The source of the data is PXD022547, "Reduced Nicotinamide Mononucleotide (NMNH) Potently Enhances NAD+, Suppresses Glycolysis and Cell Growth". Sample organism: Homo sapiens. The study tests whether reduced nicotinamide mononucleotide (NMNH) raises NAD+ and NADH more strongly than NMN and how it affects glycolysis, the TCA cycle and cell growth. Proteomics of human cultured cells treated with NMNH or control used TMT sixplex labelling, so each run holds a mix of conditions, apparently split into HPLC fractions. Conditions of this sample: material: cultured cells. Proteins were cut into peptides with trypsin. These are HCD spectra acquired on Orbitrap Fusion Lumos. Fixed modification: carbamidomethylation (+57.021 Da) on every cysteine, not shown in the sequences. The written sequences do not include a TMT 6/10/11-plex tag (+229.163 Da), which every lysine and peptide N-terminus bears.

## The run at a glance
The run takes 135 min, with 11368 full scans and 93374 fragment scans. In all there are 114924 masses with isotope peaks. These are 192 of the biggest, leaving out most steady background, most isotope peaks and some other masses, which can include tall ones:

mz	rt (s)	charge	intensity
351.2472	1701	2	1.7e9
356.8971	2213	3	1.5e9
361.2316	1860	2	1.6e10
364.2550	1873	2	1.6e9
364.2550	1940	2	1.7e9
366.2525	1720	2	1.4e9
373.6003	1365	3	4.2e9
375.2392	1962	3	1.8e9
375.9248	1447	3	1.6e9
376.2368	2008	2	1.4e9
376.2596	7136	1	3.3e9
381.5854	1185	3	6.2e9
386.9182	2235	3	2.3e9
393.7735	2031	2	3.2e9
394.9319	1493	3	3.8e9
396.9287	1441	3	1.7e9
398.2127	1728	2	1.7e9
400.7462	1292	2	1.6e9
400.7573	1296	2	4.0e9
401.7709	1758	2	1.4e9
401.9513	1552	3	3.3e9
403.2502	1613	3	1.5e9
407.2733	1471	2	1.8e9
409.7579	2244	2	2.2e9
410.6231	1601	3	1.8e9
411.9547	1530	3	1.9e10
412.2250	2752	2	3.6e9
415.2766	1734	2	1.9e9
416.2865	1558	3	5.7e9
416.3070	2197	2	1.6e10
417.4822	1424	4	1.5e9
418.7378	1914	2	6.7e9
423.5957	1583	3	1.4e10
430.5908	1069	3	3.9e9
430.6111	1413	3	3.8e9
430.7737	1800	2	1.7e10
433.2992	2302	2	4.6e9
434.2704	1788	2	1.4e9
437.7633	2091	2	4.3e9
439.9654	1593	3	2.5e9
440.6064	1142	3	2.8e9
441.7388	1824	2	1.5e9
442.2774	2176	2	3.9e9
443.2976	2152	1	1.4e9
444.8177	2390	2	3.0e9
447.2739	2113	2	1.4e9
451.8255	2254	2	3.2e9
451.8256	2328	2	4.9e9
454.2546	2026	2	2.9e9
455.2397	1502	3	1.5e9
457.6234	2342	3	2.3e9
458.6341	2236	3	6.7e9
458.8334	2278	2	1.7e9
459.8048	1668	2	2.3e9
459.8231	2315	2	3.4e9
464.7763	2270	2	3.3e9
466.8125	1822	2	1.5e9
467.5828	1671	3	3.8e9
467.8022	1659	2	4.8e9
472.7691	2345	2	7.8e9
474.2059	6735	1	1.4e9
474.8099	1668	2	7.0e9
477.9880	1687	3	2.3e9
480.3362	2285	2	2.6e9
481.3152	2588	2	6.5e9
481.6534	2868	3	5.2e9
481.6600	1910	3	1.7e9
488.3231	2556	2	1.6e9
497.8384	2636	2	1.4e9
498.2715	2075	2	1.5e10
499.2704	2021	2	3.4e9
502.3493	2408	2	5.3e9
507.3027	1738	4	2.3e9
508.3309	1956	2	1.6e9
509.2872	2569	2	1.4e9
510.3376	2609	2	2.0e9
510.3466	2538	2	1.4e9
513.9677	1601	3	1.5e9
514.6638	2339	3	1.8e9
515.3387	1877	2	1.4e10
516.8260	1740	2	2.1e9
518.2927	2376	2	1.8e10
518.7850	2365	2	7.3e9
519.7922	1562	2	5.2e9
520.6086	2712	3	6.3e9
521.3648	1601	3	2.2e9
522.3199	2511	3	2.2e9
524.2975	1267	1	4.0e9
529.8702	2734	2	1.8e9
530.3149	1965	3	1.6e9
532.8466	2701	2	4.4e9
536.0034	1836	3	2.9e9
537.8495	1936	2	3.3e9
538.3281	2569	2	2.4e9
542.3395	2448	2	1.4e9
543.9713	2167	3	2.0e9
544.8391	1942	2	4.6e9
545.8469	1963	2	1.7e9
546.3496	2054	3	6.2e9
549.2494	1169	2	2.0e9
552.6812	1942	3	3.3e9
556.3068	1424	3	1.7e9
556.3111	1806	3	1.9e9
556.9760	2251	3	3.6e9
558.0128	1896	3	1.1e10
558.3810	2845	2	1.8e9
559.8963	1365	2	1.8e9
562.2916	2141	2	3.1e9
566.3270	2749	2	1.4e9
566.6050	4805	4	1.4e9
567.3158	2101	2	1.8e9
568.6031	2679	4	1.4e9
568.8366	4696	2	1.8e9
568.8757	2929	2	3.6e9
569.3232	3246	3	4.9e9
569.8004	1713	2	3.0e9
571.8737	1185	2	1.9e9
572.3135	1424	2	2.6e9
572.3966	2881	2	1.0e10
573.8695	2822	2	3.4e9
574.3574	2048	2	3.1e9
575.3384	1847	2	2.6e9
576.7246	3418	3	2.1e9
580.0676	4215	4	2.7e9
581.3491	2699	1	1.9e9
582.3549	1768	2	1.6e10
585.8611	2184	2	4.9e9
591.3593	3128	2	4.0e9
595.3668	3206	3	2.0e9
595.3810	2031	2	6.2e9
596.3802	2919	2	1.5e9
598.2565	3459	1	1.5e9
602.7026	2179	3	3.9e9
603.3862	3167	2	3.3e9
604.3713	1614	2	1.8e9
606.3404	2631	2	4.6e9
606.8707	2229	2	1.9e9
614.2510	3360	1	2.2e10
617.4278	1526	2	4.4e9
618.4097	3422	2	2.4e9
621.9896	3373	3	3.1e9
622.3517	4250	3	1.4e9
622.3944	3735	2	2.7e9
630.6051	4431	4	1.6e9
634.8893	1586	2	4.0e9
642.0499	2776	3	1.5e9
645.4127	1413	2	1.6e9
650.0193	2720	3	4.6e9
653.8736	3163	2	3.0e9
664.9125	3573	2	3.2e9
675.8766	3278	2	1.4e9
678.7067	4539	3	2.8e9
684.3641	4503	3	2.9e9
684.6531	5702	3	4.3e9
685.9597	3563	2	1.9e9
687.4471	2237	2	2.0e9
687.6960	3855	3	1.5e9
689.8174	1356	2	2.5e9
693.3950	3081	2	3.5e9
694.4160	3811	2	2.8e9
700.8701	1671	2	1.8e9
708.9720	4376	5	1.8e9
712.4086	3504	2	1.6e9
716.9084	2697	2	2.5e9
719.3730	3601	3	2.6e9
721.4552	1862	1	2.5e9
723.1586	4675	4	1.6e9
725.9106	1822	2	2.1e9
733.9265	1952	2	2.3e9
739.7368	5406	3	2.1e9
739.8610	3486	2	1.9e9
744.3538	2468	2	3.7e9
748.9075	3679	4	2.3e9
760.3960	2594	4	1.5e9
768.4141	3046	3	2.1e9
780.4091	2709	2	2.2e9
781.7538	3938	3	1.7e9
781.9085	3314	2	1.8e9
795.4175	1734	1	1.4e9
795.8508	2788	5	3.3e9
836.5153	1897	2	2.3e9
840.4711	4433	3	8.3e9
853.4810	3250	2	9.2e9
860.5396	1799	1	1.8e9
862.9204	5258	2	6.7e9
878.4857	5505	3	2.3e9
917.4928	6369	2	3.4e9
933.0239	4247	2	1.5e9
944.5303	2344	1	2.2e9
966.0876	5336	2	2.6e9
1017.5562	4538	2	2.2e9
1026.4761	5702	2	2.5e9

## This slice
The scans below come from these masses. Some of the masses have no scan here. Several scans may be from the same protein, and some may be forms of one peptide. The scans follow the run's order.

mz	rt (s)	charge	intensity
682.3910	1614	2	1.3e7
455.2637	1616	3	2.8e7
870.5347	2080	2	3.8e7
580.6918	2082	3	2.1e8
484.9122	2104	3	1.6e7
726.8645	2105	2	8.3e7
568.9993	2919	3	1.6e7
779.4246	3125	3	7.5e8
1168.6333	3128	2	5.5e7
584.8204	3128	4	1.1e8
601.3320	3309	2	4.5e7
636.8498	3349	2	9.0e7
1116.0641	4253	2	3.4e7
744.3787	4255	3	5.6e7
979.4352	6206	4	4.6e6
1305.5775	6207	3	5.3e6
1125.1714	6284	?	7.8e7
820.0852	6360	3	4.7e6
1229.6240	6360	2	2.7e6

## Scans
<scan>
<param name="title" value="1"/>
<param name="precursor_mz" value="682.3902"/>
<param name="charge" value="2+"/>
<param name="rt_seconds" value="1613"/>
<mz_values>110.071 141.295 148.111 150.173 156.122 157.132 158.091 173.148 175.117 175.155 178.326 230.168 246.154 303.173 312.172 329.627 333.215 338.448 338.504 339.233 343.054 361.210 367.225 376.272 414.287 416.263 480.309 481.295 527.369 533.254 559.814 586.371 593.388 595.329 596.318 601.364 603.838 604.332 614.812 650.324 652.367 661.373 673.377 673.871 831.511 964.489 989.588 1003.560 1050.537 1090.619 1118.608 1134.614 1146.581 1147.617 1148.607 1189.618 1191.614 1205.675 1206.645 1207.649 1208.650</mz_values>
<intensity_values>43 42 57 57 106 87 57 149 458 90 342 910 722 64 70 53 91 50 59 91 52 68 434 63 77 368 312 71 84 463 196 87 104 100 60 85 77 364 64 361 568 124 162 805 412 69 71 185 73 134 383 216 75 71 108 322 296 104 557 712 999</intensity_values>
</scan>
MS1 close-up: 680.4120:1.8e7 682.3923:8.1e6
Top candidate: MGDKVEAR 90%
Fragment assignments: 175.117 y1, 246.154 y2, 831.511 y5, 416.263 y5++, 1003.560 y7, 361.210 b1, 533.254 b3, 989.588 b5, 1118.608 b6, 559.814 b6++, 595.329 b7++, 158.091 y1-NH3, 333.215 a1, 1090.619 a6, 673.377 precursor-H2O++, 673.871 precursor-NH3++, 586.371 int KVE, 230.168 cleaved tag

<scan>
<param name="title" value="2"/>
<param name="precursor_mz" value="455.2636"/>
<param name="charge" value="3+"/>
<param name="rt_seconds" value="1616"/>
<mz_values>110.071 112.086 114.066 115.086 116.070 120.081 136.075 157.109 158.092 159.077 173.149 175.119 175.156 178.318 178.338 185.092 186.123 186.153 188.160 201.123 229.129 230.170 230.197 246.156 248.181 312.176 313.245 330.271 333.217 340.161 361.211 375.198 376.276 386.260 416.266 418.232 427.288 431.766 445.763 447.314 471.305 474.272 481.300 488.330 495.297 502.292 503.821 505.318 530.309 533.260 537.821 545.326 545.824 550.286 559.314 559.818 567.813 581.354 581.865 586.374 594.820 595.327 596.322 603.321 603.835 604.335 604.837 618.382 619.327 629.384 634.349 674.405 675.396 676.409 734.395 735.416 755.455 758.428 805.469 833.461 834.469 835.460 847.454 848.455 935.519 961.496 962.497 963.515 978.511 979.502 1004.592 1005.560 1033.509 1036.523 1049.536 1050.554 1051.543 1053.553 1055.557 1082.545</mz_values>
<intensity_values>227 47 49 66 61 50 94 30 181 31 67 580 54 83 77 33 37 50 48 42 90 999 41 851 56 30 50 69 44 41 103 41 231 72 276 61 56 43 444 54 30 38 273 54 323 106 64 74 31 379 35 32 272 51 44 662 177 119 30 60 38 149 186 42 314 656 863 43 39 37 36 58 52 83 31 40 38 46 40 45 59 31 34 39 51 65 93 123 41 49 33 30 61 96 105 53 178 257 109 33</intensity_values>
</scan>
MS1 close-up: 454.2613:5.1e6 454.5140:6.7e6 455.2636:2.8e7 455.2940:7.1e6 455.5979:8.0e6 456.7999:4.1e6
The same neutral mass as scan 1, in a different charge state and at about the same time. The peaks in common include scan 1's b1, b3, b6++, y1, y2 and y5++.
Top candidate: MGDKVEAR 99%
Fragment assignments: 175.119 y1, 246.156 y2, 375.198 y3, 474.272 y4, 416.266 y5++, 502.292 y7++, 361.211 b1, 418.232 b2, 533.260 b3, 445.763 b4++, 495.297 b5++, 559.818 b6++, 157.109 y1-H2O, 158.092 y1-NH3, 229.129 y2-NH3, 333.217 a1, 586.374 int KVE, 629.384 int GDKV, 112.086 imm R-NH3, 230.170 cleaved tag

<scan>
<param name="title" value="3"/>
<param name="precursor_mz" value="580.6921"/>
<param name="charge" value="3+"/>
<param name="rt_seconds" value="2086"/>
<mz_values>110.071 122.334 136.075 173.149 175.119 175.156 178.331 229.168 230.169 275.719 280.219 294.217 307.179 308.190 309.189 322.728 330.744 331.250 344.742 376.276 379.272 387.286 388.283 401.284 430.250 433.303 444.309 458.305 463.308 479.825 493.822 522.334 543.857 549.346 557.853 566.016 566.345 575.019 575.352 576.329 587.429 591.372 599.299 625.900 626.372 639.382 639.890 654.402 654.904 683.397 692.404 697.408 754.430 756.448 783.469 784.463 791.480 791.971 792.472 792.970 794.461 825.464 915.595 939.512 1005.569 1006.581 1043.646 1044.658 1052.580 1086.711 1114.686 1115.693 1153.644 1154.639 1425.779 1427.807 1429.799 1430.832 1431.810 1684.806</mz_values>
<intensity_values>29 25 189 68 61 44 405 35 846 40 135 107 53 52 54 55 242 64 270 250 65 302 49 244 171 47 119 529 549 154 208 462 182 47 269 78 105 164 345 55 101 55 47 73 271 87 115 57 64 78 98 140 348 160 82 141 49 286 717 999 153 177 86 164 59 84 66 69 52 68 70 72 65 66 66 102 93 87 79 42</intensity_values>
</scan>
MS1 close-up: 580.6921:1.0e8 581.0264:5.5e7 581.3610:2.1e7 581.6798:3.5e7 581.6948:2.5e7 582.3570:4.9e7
Top candidate: KTLNAGAYSK 99%
Fragment assignments: 376.276 y1, 463.308 y2, 626.372 y3, 697.408 y4, 754.430 y5, 825.464 y6, 939.512 y7, 1052.580 y8, 1153.644 y9, 587.429 b1, 294.217 b1++, 344.742 b2++, 401.284 b3++, 915.595 b4, 458.305 b4++, 493.822 b5++, 522.334 b6++, 1114.686 b7, 557.853 b7++, 639.382 b8++, 549.346 b7-NH3++, 1086.711 a7, 575.019 precursor-NH3+++, 136.075 imm Y, 230.169 cleaved tag, 1115.693 b7 13C, 1154.639 y9 13C

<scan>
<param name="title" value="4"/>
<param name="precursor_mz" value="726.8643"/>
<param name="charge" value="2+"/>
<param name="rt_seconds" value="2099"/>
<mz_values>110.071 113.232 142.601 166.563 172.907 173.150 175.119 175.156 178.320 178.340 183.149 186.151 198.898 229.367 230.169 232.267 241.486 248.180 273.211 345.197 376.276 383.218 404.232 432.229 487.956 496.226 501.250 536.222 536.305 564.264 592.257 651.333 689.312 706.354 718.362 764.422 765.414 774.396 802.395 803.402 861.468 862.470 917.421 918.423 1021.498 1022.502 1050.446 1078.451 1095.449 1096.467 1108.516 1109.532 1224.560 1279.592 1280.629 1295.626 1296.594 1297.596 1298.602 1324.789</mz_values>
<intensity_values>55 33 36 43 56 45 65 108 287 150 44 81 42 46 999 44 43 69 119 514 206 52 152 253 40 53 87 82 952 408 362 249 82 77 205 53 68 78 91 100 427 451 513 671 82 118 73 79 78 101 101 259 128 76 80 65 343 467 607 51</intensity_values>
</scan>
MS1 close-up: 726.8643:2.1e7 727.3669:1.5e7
Top candidate: DSCPLDCK 99%
Fragment assignments: 376.276 y1, 536.305 y2, 651.333 y3, 764.422 y4, 861.468 y5, 1021.498 y6, 345.197 b1, 432.229 b2, 592.257 b3, 689.312 b4, 802.395 b5, 917.421 b6, 404.232 a2, 564.264 a3, 774.396 a5, 230.169 cleaved tag, 862.470 y5 13C

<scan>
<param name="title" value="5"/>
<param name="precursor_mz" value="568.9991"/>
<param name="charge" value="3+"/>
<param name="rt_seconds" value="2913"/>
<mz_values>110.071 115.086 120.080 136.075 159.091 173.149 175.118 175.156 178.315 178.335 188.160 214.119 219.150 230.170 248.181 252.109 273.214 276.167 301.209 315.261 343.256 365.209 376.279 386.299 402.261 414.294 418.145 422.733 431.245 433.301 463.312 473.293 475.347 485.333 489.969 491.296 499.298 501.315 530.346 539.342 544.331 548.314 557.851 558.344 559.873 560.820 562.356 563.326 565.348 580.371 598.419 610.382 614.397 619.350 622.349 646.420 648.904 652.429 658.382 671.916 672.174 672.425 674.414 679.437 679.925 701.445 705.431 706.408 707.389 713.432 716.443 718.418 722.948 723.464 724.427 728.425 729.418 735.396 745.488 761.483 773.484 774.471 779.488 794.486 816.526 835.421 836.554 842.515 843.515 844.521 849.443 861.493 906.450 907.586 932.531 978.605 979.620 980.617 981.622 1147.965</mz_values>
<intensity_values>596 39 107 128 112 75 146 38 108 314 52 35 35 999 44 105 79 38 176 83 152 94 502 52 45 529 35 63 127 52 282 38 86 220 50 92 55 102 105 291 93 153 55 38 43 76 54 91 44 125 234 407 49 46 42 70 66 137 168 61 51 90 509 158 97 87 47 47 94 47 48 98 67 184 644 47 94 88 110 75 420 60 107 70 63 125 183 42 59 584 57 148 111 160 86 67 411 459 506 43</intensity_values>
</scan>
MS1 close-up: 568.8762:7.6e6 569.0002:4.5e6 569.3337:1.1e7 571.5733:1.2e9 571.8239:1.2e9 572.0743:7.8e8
Top candidate: IAPYVAHNFSK 99%
Fragment assignments: 376.279 y1, 463.312 y2, 610.382 y3, 724.427 y4, 861.493 y5, 431.245 y5++, 932.531 y6, 343.256 b1, 414.294 b2, 674.414 b4, 773.484 b5, 844.521 b6, 491.296 b7++, 548.314 b8++, 706.408 y4-H2O, 707.389 y4-NH3, 422.733 y5-NH3++, 315.261 a1, 386.299 a2, 646.420 a4, 745.488 a5, 816.526 a6, 563.326 precursor-NH3+++, 110.071 imm H, 120.080 imm F, 136.075 imm Y, 230.170 cleaved tag
Another precursor seems to contribute: TAAANAAAGAAENAFR, charge 3, m/z 569.30; its peaks: 402.261 b2, 473.293 b3, 544.331 b4, 658.382 b5, 729.418 b6, 906.450 y9

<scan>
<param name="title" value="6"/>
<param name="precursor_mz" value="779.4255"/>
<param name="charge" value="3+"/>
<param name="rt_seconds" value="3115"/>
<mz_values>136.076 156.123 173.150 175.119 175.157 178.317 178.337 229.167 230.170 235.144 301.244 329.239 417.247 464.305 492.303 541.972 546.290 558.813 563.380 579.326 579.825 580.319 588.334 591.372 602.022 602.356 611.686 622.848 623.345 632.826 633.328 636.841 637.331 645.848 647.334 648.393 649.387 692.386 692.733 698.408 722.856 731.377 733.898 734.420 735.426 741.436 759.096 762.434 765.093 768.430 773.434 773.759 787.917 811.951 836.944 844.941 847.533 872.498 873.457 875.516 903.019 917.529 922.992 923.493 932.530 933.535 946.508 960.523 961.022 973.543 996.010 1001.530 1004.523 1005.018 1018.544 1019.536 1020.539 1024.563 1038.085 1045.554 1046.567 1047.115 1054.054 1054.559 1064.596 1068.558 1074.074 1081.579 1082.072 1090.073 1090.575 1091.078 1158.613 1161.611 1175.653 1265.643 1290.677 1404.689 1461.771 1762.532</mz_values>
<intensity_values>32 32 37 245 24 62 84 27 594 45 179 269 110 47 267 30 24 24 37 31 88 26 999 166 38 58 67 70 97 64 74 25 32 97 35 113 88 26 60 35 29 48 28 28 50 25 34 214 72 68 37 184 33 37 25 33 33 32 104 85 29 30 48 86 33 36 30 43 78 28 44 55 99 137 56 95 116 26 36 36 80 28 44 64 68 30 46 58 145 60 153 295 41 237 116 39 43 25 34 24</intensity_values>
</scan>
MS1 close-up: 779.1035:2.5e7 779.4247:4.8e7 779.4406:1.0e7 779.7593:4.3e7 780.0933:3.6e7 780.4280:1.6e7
Top candidate: VYVGNLGNN(+0.98)GNKTELER 99%
Fragment assignments: 175.119 y1, 417.247 y3, 546.290 y4, 647.334 y5, 1175.653 y8, 588.334 y8++, 1290.677 y9, 645.848 y9++, 1461.771 y11, 731.377 y11++, 787.917 y12++, 844.941 y13++, 873.457 y14++, 922.992 y15++, 1004.523 y16++, 329.239 b1, 492.303 b2, 591.372 b3, 648.393 b4, 762.434 b5, 875.516 b6, 932.530 b7, 1046.567 b8, 1161.611 b9, 960.523 b14++, 1081.579 b16++, 1158.613 y8-NH3, 579.326 y8-H2O++, 579.825 y8-NH3++, 636.841 y9-H2O++, 637.331 y9-NH3++, 722.856 y11-NH3++, 996.010 y16-NH3++, 836.944 b12-NH3++, 301.244 a1, 464.305 a2, 563.380 a3, 773.434 precursor-H2O+++, 773.759 precursor-NH3+++, 136.076 imm Y, 230.170 cleaved tag, 923.493 y15++ 13C, 933.535 b7 13C, 961.022 b14++ 13C, 1005.018 y16++ 13C, 1082.072 b16++ 13C

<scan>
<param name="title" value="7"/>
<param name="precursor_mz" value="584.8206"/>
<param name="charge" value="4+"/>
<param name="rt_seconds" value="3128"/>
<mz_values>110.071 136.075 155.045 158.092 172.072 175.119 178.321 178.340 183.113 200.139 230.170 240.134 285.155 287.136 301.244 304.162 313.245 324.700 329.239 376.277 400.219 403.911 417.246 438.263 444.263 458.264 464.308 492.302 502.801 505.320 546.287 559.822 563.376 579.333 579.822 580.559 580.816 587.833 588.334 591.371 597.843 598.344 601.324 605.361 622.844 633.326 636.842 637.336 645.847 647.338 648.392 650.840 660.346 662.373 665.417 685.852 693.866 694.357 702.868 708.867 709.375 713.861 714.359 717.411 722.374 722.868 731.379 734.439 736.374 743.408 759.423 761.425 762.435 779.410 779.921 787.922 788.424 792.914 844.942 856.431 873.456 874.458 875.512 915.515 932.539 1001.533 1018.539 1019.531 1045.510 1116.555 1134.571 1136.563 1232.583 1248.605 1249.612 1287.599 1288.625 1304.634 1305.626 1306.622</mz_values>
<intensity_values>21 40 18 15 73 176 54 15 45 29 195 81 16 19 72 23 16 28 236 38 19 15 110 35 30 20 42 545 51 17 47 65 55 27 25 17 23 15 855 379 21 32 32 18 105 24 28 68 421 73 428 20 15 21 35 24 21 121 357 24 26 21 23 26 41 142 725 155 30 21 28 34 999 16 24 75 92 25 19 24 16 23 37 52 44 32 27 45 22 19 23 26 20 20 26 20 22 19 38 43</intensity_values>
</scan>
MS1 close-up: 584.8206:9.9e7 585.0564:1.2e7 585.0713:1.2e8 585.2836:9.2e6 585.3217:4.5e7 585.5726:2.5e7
The same neutral mass as scan 6, at another charge and at about the same time. Recurring here: that scan's y4, y5, y8++, y9++, y11++, y12++, y13++ and y14++.
Top candidate: VYVGNLGNN(+0.98)GNKTELER 98%
Fragment assignments: 175.119 y1, 304.162 y2, 417.246 y3, 546.287 y4, 647.338 y5, 502.801 y6++, 559.822 y7++, 588.334 y8++, 645.847 y9++, 702.868 y10++, 731.379 y11++, 787.922 y12++, 844.942 y13++, 873.456 y14++, 329.239 b1, 492.302 b2, 591.371 b3, 648.392 b4, 762.435 b5, 875.512 b6, 932.539 b7, 158.092 y1-NH3, 287.136 y2-NH3, 400.219 y3-NH3, 579.333 y8-H2O++, 579.822 y8-NH3++, 636.842 y9-H2O++, 637.336 y9-NH3++, 693.866 y10-H2O++, 694.357 y10-NH3++, 722.374 y11-H2O++, 722.868 y11-NH3++, 779.410 y12-NH3++, 915.515 b7-NH3, 301.244 a1, 464.308 a2, 563.376 a3, 734.439 a5, 580.559 precursor-NH3++++, 172.072 int GN, 285.155 int GNL, 136.075 imm Y, 230.170 cleaved tag, 788.424 y12++ 13C

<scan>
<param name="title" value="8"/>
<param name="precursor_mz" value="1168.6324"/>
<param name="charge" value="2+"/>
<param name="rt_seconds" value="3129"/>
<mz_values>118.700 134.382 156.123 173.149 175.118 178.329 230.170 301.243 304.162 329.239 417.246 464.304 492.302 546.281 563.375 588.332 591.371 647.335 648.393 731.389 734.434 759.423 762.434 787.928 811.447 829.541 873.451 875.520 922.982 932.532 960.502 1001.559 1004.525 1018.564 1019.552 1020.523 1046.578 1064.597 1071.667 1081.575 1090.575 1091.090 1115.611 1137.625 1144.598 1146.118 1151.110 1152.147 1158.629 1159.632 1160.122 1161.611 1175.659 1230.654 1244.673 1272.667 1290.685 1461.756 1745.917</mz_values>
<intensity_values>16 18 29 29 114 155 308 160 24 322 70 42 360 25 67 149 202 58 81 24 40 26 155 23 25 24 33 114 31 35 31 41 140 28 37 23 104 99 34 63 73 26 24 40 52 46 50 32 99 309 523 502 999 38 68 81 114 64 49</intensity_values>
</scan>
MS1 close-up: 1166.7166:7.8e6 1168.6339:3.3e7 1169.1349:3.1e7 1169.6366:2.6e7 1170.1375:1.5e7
Same neutral mass as scan 7, in a different charge state and at about the same time. Recurring here: scan 7's y2, y3, y4, y5, y8++, y11++, y12++ and y14++.
Top candidate: VYVGNLGNN(+0.98)GNKTELER 99%
Fragment assignments: 175.118 y1, 304.162 y2, 417.246 y3, 546.281 y4, 647.335 y5, 1175.659 y8, 588.332 y8++, 1290.685 y9, 1461.756 y11, 731.389 y11++, 787.928 y12++, 1745.917 y14, 873.451 y14++, 922.982 y15++, 1004.525 y16++, 329.239 b1, 492.302 b2, 591.371 b3, 648.393 b4, 762.434 b5, 875.520 b6, 932.532 b7, 1046.578 b8, 1161.611 b9, 1081.575 b16++, 1158.629 y8-NH3, 1272.667 y9-H2O, 1144.598 b9-NH3, 301.243 a1, 464.304 a2, 563.375 a3, 1159.632 precursor-H2O++, 1160.122 precursor-NH3++, 230.170 cleaved tag

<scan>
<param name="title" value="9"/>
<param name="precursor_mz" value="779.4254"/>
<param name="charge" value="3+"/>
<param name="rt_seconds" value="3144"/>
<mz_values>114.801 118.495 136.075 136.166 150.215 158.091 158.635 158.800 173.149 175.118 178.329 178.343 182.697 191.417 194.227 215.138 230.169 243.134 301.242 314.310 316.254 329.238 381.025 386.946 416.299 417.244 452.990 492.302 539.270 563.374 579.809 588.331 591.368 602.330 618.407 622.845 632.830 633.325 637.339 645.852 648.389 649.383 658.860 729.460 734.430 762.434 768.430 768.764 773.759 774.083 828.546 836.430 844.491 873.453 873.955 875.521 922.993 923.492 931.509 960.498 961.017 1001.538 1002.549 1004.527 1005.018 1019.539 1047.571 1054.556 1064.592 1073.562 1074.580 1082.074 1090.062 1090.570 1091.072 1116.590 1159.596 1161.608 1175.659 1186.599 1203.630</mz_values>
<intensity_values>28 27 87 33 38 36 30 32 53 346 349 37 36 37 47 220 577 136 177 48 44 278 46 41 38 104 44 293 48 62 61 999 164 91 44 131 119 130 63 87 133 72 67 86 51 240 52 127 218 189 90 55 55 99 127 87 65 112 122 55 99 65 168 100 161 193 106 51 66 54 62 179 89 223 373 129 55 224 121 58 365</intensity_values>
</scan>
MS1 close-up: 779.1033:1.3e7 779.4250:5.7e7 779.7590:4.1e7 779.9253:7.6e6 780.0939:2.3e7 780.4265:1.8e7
The same precursor as scan 6 and at about the same time. Shared peaks include that scan's y1, y3, y8, y8++, y9++, y14++, y15++ and y16++.
Top candidate: VYVGNLGNN(+0.98)GNKTELER 98%
Fragment assignments: 175.118 y1, 417.244 y3, 1175.659 y8, 588.331 y8++, 645.852 y9++, 873.453 y14++, 922.993 y15++, 1004.527 y16++, 329.238 b1, 492.302 b2, 591.368 b3, 648.389 b4, 762.434 b5, 875.521 b6, 1161.608 b9, 158.091 y1-NH3, 637.339 y9-NH3++, 836.430 y13-NH3++, 301.242 a1, 563.374 a3, 773.759 precursor-NH3+++, 215.138 int EL-CO, 243.134 int EL, 136.075 imm Y, 230.169 cleaved tag, 873.955 y14++ 13C, 923.492 y15++ 13C

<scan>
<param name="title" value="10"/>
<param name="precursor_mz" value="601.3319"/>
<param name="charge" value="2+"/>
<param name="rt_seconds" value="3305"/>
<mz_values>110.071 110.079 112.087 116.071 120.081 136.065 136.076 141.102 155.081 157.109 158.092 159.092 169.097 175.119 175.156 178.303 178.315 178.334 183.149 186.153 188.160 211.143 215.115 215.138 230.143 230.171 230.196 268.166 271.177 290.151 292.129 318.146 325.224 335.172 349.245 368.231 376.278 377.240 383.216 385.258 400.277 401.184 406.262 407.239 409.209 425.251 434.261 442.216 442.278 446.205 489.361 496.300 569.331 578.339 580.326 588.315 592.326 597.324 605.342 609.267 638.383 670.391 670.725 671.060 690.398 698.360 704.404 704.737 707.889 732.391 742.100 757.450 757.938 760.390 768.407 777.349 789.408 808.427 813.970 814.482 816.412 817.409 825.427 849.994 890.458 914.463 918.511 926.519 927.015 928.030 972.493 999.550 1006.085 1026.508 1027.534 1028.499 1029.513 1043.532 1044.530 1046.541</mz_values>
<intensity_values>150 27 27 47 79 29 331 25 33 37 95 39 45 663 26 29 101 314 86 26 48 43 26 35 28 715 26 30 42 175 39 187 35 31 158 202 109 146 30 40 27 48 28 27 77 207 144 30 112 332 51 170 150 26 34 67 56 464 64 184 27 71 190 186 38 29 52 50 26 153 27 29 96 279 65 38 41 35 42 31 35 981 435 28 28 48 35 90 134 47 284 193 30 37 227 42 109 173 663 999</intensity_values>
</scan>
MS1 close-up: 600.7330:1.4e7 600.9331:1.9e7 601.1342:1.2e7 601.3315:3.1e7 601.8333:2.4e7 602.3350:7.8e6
Top candidate: FGYYGPLR 99%
Fragment assignments: 175.119 y1, 385.258 y3, 442.278 y4, 605.342 y5, 768.407 y6, 825.427 y7, 377.240 b1, 434.261 b2, 597.324 b3, 760.390 b4, 817.409 b5, 914.463 b6, 157.109 y1-H2O, 158.092 y1-NH3, 271.177 y2-NH3, 368.231 y3-NH3, 425.251 y4-NH3, 588.315 y5-NH3, 349.245 a1, 406.262 a2, 569.331 a3, 732.391 a4, 592.326 precursor-H2O++, 268.166 int GPL, 318.146 int YGP, 112.087 imm R-NH3, 120.081 imm F, 136.076 imm Y, 230.171 cleaved tag

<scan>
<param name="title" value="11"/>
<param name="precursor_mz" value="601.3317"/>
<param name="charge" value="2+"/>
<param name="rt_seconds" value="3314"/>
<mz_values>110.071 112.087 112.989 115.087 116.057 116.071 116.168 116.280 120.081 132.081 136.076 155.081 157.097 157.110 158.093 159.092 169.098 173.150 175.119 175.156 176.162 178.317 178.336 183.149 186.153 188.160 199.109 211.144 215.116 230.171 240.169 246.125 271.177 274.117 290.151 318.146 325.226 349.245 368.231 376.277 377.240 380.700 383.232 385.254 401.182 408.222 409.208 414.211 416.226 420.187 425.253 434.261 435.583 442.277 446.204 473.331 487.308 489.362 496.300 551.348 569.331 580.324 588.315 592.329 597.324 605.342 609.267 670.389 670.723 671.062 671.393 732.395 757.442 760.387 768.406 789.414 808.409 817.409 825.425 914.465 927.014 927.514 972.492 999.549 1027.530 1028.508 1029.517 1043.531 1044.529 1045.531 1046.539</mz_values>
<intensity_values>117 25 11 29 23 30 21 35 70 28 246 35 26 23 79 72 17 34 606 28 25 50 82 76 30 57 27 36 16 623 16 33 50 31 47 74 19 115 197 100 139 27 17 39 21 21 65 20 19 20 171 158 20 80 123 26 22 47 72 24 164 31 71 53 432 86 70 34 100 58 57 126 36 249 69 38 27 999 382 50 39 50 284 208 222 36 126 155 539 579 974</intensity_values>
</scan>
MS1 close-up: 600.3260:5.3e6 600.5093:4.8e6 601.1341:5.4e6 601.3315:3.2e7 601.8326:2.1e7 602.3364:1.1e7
The same precursor as scan 10 and at about the same time. Recurring here: scan 10's b5, b6, y1, y3, y4, y5, y6 and y7.
Top candidate: FGYYGPLR 99%
Fragment assignments: 175.119 y1, 385.254 y3, 442.277 y4, 605.342 y5, 768.406 y6, 825.425 y7, 377.240 b1, 434.261 b2, 597.324 b3, 760.387 b4, 817.409 b5, 914.465 b6, 157.110 y1-H2O, 158.093 y1-NH3, 271.177 y2-NH3, 368.231 y3-NH3, 425.253 y4-NH3, 588.315 y5-NH3, 349.245 a1, 569.331 a3, 732.395 a4, 789.414 a5, 592.329 precursor-H2O++, 155.081 int GP, 183.149 int PL-CO, 211.144 int PL, 318.146 int YGP, 112.087 imm R-NH3, 120.081 imm F, 136.076 imm Y, 230.171 cleaved tag

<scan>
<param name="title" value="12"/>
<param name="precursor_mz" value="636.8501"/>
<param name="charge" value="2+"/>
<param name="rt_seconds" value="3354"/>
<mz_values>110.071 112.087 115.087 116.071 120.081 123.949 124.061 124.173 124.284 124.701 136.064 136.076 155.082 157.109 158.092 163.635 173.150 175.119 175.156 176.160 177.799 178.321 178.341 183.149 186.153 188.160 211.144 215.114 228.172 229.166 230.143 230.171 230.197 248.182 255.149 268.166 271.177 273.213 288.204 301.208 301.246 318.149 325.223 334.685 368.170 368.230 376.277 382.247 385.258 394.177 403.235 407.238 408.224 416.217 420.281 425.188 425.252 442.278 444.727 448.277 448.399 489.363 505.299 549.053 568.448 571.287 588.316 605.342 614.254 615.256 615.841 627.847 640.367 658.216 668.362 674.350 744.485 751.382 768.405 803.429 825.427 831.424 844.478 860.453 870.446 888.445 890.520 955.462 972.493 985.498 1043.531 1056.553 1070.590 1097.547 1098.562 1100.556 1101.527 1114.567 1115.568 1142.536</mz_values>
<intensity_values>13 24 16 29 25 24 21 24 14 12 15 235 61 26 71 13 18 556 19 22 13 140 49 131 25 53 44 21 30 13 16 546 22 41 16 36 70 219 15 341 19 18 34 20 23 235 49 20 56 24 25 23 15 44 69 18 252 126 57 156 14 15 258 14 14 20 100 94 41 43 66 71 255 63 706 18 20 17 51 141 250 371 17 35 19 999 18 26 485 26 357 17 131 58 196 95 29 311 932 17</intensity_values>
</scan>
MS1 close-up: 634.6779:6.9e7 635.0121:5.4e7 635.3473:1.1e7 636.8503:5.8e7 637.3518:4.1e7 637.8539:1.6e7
Relative to scan 10, the neutral mass is about 71.04 Da heavier. Shared peaks include scan 10's y1, y3, y4, y5, y6 and y7. Moved by the same mass: scan 10's b1 to 448.277 (b2 here), b2 to 505.299 (b3 here), b3 to 668.362 (b4 here), b4 to 831.424 (b5 here), b5 to 888.445 (b6 here).
Top candidate: AFGYYGPLR 99%
Fragment assignments: 175.119 y1, 288.204 y2, 385.258 y3, 442.278 y4, 605.342 y5, 768.405 y6, 825.427 y7, 972.493 y8, 301.208 b1, 448.277 b2, 505.299 b3, 668.362 b4, 831.424 b5, 888.445 b6, 985.498 b7, 157.109 y1-H2O, 158.092 y1-NH3, 271.177 y2-NH3, 368.230 y3-NH3, 425.252 y4-NH3, 588.316 y5-NH3, 751.382 y6-NH3, 955.462 y8-NH3, 273.213 a1, 420.281 a2, 640.367 a4, 803.429 a5, 860.453 a6, 627.847 precursor-H2O++, 155.082 int GP, 183.149 int PL-CO, 211.144 int PL, 268.166 int GPL, 112.087 imm R-NH3, 120.081 imm F, 136.076 imm Y, 230.171 cleaved tag

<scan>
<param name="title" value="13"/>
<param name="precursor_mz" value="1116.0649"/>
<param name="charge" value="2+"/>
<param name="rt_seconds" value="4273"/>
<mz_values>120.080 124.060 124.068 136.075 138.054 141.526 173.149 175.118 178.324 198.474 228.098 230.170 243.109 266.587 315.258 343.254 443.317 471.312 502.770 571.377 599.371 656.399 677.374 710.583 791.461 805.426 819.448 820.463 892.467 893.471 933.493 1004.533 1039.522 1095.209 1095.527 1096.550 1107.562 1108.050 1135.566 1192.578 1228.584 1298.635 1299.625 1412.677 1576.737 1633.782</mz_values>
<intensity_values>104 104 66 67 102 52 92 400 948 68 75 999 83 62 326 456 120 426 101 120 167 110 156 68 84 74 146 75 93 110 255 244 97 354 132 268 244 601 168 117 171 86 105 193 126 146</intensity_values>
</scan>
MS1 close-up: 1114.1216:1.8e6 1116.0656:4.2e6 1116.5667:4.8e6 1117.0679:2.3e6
Top candidate: LQQGYNAMGFSQGGQFLR 99%
Fragment assignments: 175.118 y1, 677.374 y6, 805.426 y7, 892.467 y8, 1039.522 y9, 1096.550 y10, 1298.635 y12, 1412.677 y13, 343.254 b1, 471.312 b2, 599.371 b3, 656.399 b4, 819.448 b5, 933.493 b6, 1004.533 b7, 1135.566 b8, 1192.578 b9, 315.258 a1, 443.317 a2, 571.377 a3, 791.461 a5, 1107.562 precursor-NH3++, 243.109 int QGG, 120.080 imm F, 136.075 imm Y, 230.170 cleaved tag

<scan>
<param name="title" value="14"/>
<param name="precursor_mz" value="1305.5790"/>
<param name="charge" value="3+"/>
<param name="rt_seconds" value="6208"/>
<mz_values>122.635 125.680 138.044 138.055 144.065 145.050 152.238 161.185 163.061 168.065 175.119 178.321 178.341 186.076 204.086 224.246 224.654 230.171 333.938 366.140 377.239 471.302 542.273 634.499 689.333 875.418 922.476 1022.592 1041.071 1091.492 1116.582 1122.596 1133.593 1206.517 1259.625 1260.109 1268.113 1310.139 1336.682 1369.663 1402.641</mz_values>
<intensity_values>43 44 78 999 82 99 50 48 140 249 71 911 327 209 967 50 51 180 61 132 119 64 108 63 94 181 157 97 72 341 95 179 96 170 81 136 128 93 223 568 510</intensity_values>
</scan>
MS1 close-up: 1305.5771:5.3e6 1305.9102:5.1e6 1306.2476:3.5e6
Top candidate: FLN(+1378.48)DSIVDPVDSEWFGFYR selected as M+1 90%
Fragment assignments: 175.119 y1, 542.273 y4, 689.333 y5, 875.418 y6, 1091.492 y8, 1206.517 y9, 1402.641 y11, 377.239 b1, 1133.593 b8, 1116.582 b8-NH3, 138.055 HexNAc fragment, 144.065 HexNAc fragment, 168.065 HexNAc-2H2O, 186.076 HexNAc-H2O, 204.086 HexNAc, 366.140 HexHexNAc, 1268.113 Y0++, 1369.663 Y1++, 230.171 cleaved tag

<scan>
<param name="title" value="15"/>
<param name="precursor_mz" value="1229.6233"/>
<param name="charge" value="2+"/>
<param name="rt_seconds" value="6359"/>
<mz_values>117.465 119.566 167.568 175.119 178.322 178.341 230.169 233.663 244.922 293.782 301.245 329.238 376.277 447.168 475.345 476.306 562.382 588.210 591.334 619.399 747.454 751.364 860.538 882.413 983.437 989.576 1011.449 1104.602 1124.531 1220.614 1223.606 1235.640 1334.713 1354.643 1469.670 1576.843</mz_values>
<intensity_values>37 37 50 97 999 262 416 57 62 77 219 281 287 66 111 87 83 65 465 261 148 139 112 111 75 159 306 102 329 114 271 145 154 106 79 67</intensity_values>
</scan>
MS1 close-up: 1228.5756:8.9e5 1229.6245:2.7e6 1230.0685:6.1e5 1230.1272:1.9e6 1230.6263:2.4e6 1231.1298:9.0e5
Top candidate: VFDCMELVMDELQGSVK 99%
Fragment assignments: 376.277 y1, 475.345 y2, 562.382 y3, 619.399 y4, 747.454 y5, 860.538 y6, 989.576 y7, 1104.602 y8, 1235.640 y9, 1334.713 y10, 1576.843 y12, 329.238 b1, 476.306 b2, 591.334 b3, 751.364 b4, 882.413 b5, 1011.449 b6, 1124.531 b7, 1223.606 b8, 1354.643 b9, 1469.670 b10, 301.245 a1, 1220.614 precursor-H2O++, 230.169 cleaved tag

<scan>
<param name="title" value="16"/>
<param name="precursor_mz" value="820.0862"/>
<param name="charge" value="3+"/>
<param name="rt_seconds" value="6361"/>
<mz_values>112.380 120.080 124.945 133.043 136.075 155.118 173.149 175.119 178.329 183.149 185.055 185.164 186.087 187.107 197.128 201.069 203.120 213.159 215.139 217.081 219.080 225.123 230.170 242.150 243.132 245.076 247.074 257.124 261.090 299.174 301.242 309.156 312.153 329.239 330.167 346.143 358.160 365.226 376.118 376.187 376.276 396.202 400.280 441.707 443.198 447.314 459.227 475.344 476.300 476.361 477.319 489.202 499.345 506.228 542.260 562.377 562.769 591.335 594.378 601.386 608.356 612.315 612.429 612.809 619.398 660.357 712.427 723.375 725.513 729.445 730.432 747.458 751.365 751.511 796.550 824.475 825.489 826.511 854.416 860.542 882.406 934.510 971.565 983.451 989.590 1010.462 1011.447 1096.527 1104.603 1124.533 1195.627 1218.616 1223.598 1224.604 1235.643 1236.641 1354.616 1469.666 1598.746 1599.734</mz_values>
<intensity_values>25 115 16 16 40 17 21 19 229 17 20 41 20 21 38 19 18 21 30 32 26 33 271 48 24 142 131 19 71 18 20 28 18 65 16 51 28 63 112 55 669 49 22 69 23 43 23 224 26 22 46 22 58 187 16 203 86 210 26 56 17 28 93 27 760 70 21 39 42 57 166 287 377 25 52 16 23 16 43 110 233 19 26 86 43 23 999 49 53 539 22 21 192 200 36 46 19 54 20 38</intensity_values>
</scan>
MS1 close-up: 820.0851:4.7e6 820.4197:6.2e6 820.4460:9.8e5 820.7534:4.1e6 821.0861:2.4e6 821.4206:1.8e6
Same neutral mass as scan 15, in a different charge state and at about the same time. Recurring here: scan 15's y2, y3, y4, y5, y6, y7, y8 and y9.
Top candidate: VFDCMELVMDELQGSVK 99%
Fragment assignments: 376.276 y1, 475.344 y2, 562.377 y3, 619.398 y4, 747.458 y5, 860.542 y6, 989.590 y7, 1104.603 y8, 1235.643 y9, 329.239 b1, 591.335 b3, 751.365 b4, 882.406 b5, 1011.447 b6, 1124.533 b7, 1223.598 b8, 1469.666 b10, 601.386 y4-H2O, 729.445 y5-H2O, 730.432 y5-NH3, 365.226 y5-H2O++, 971.565 y7-H2O, 1218.616 y9-NH3, 301.242 a1, 723.375 a4, 854.416 a5, 983.451 a6, 185.164 int LV-CO, 186.087 int QG, 187.107 int SV, 213.159 int LV, 215.139 int EL-CO, 217.081 int DE-CO, 219.080 int MD-CO, 225.123 int EL-H2O, 242.150 int LQ, 243.132 int EL, 245.076 int DE, 247.074 int MD, 261.090 int ME, 299.174 int LQG, 346.143 int VMD, 358.160 int DEL, 376.118 int MDE, 459.227 int LVMD, 489.202 int MDEL, 120.080 imm F, 133.043 imm C(cam), 230.170 cleaved tag, 1224.604 b8 13C, 1236.641 y9 13C

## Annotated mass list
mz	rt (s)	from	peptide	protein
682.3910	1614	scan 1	MGDKVEAR	PC
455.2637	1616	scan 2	MGDKVEAR	PC
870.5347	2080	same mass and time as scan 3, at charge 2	KTLNAGAYSK	PPT1
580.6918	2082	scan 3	KTLNAGAYSK	PPT1
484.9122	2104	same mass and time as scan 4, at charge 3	DSCPLDCK	SRSF3
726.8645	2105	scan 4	DSCPLDCK	SRSF3
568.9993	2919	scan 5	IAPYVAHNFSK	PC
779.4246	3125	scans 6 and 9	VYVGNLGNN(+0.98)GNKTELER	SRSF3
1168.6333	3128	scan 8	VYVGNLGNN(+0.98)GNKTELER	SRSF3
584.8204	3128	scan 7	VYVGNLGNN(+0.98)GNKTELER	SRSF3
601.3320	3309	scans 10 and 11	FGYYGPLR	SRSF3
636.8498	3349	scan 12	AFGYYGPLR	SRSF3
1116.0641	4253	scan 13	LQQGYNAMGFSQGGQFLR	PPT1
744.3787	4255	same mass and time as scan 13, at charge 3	LQQGYNAMGFSQGGQFLR	PPT1
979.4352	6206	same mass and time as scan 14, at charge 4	FLN(+1378.48)DSIVDPVDSEWFGFYR selected as M+1	PPT1
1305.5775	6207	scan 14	FLN(+1378.48)DSIVDPVDSEWFGFYR selected as M+1	PPT1
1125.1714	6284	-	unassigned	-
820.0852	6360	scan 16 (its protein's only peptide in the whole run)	VFDCMELVMDELQGSVK	DSN1 (rests on one peptide)
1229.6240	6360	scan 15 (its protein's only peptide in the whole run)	VFDCMELVMDELQGSVK	DSN1 (rests on one peptide)

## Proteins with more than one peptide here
- Scans 1, 2 and 5: 2 peptides of Pyruvate carboxylase, mitochondrial (PC, P11498). These scans cover residues 149-156 and 590-600 of its 1178 residues.
- Scans 3, 13 and 14: 3 peptides of Palmitoyl-protein thioesterase 1 (PPT1, P50897). These scans cover residues 105-122, 165-174 and 230-248 of its 306 residues.
- Scans 4, 6, 7, 8, 9, 10, 11 and 12: 4 peptides of Serine/arginine-rich splicing factor 3 (SRSF3, P84103). These scans cover residues 4-37 of its 164 residues.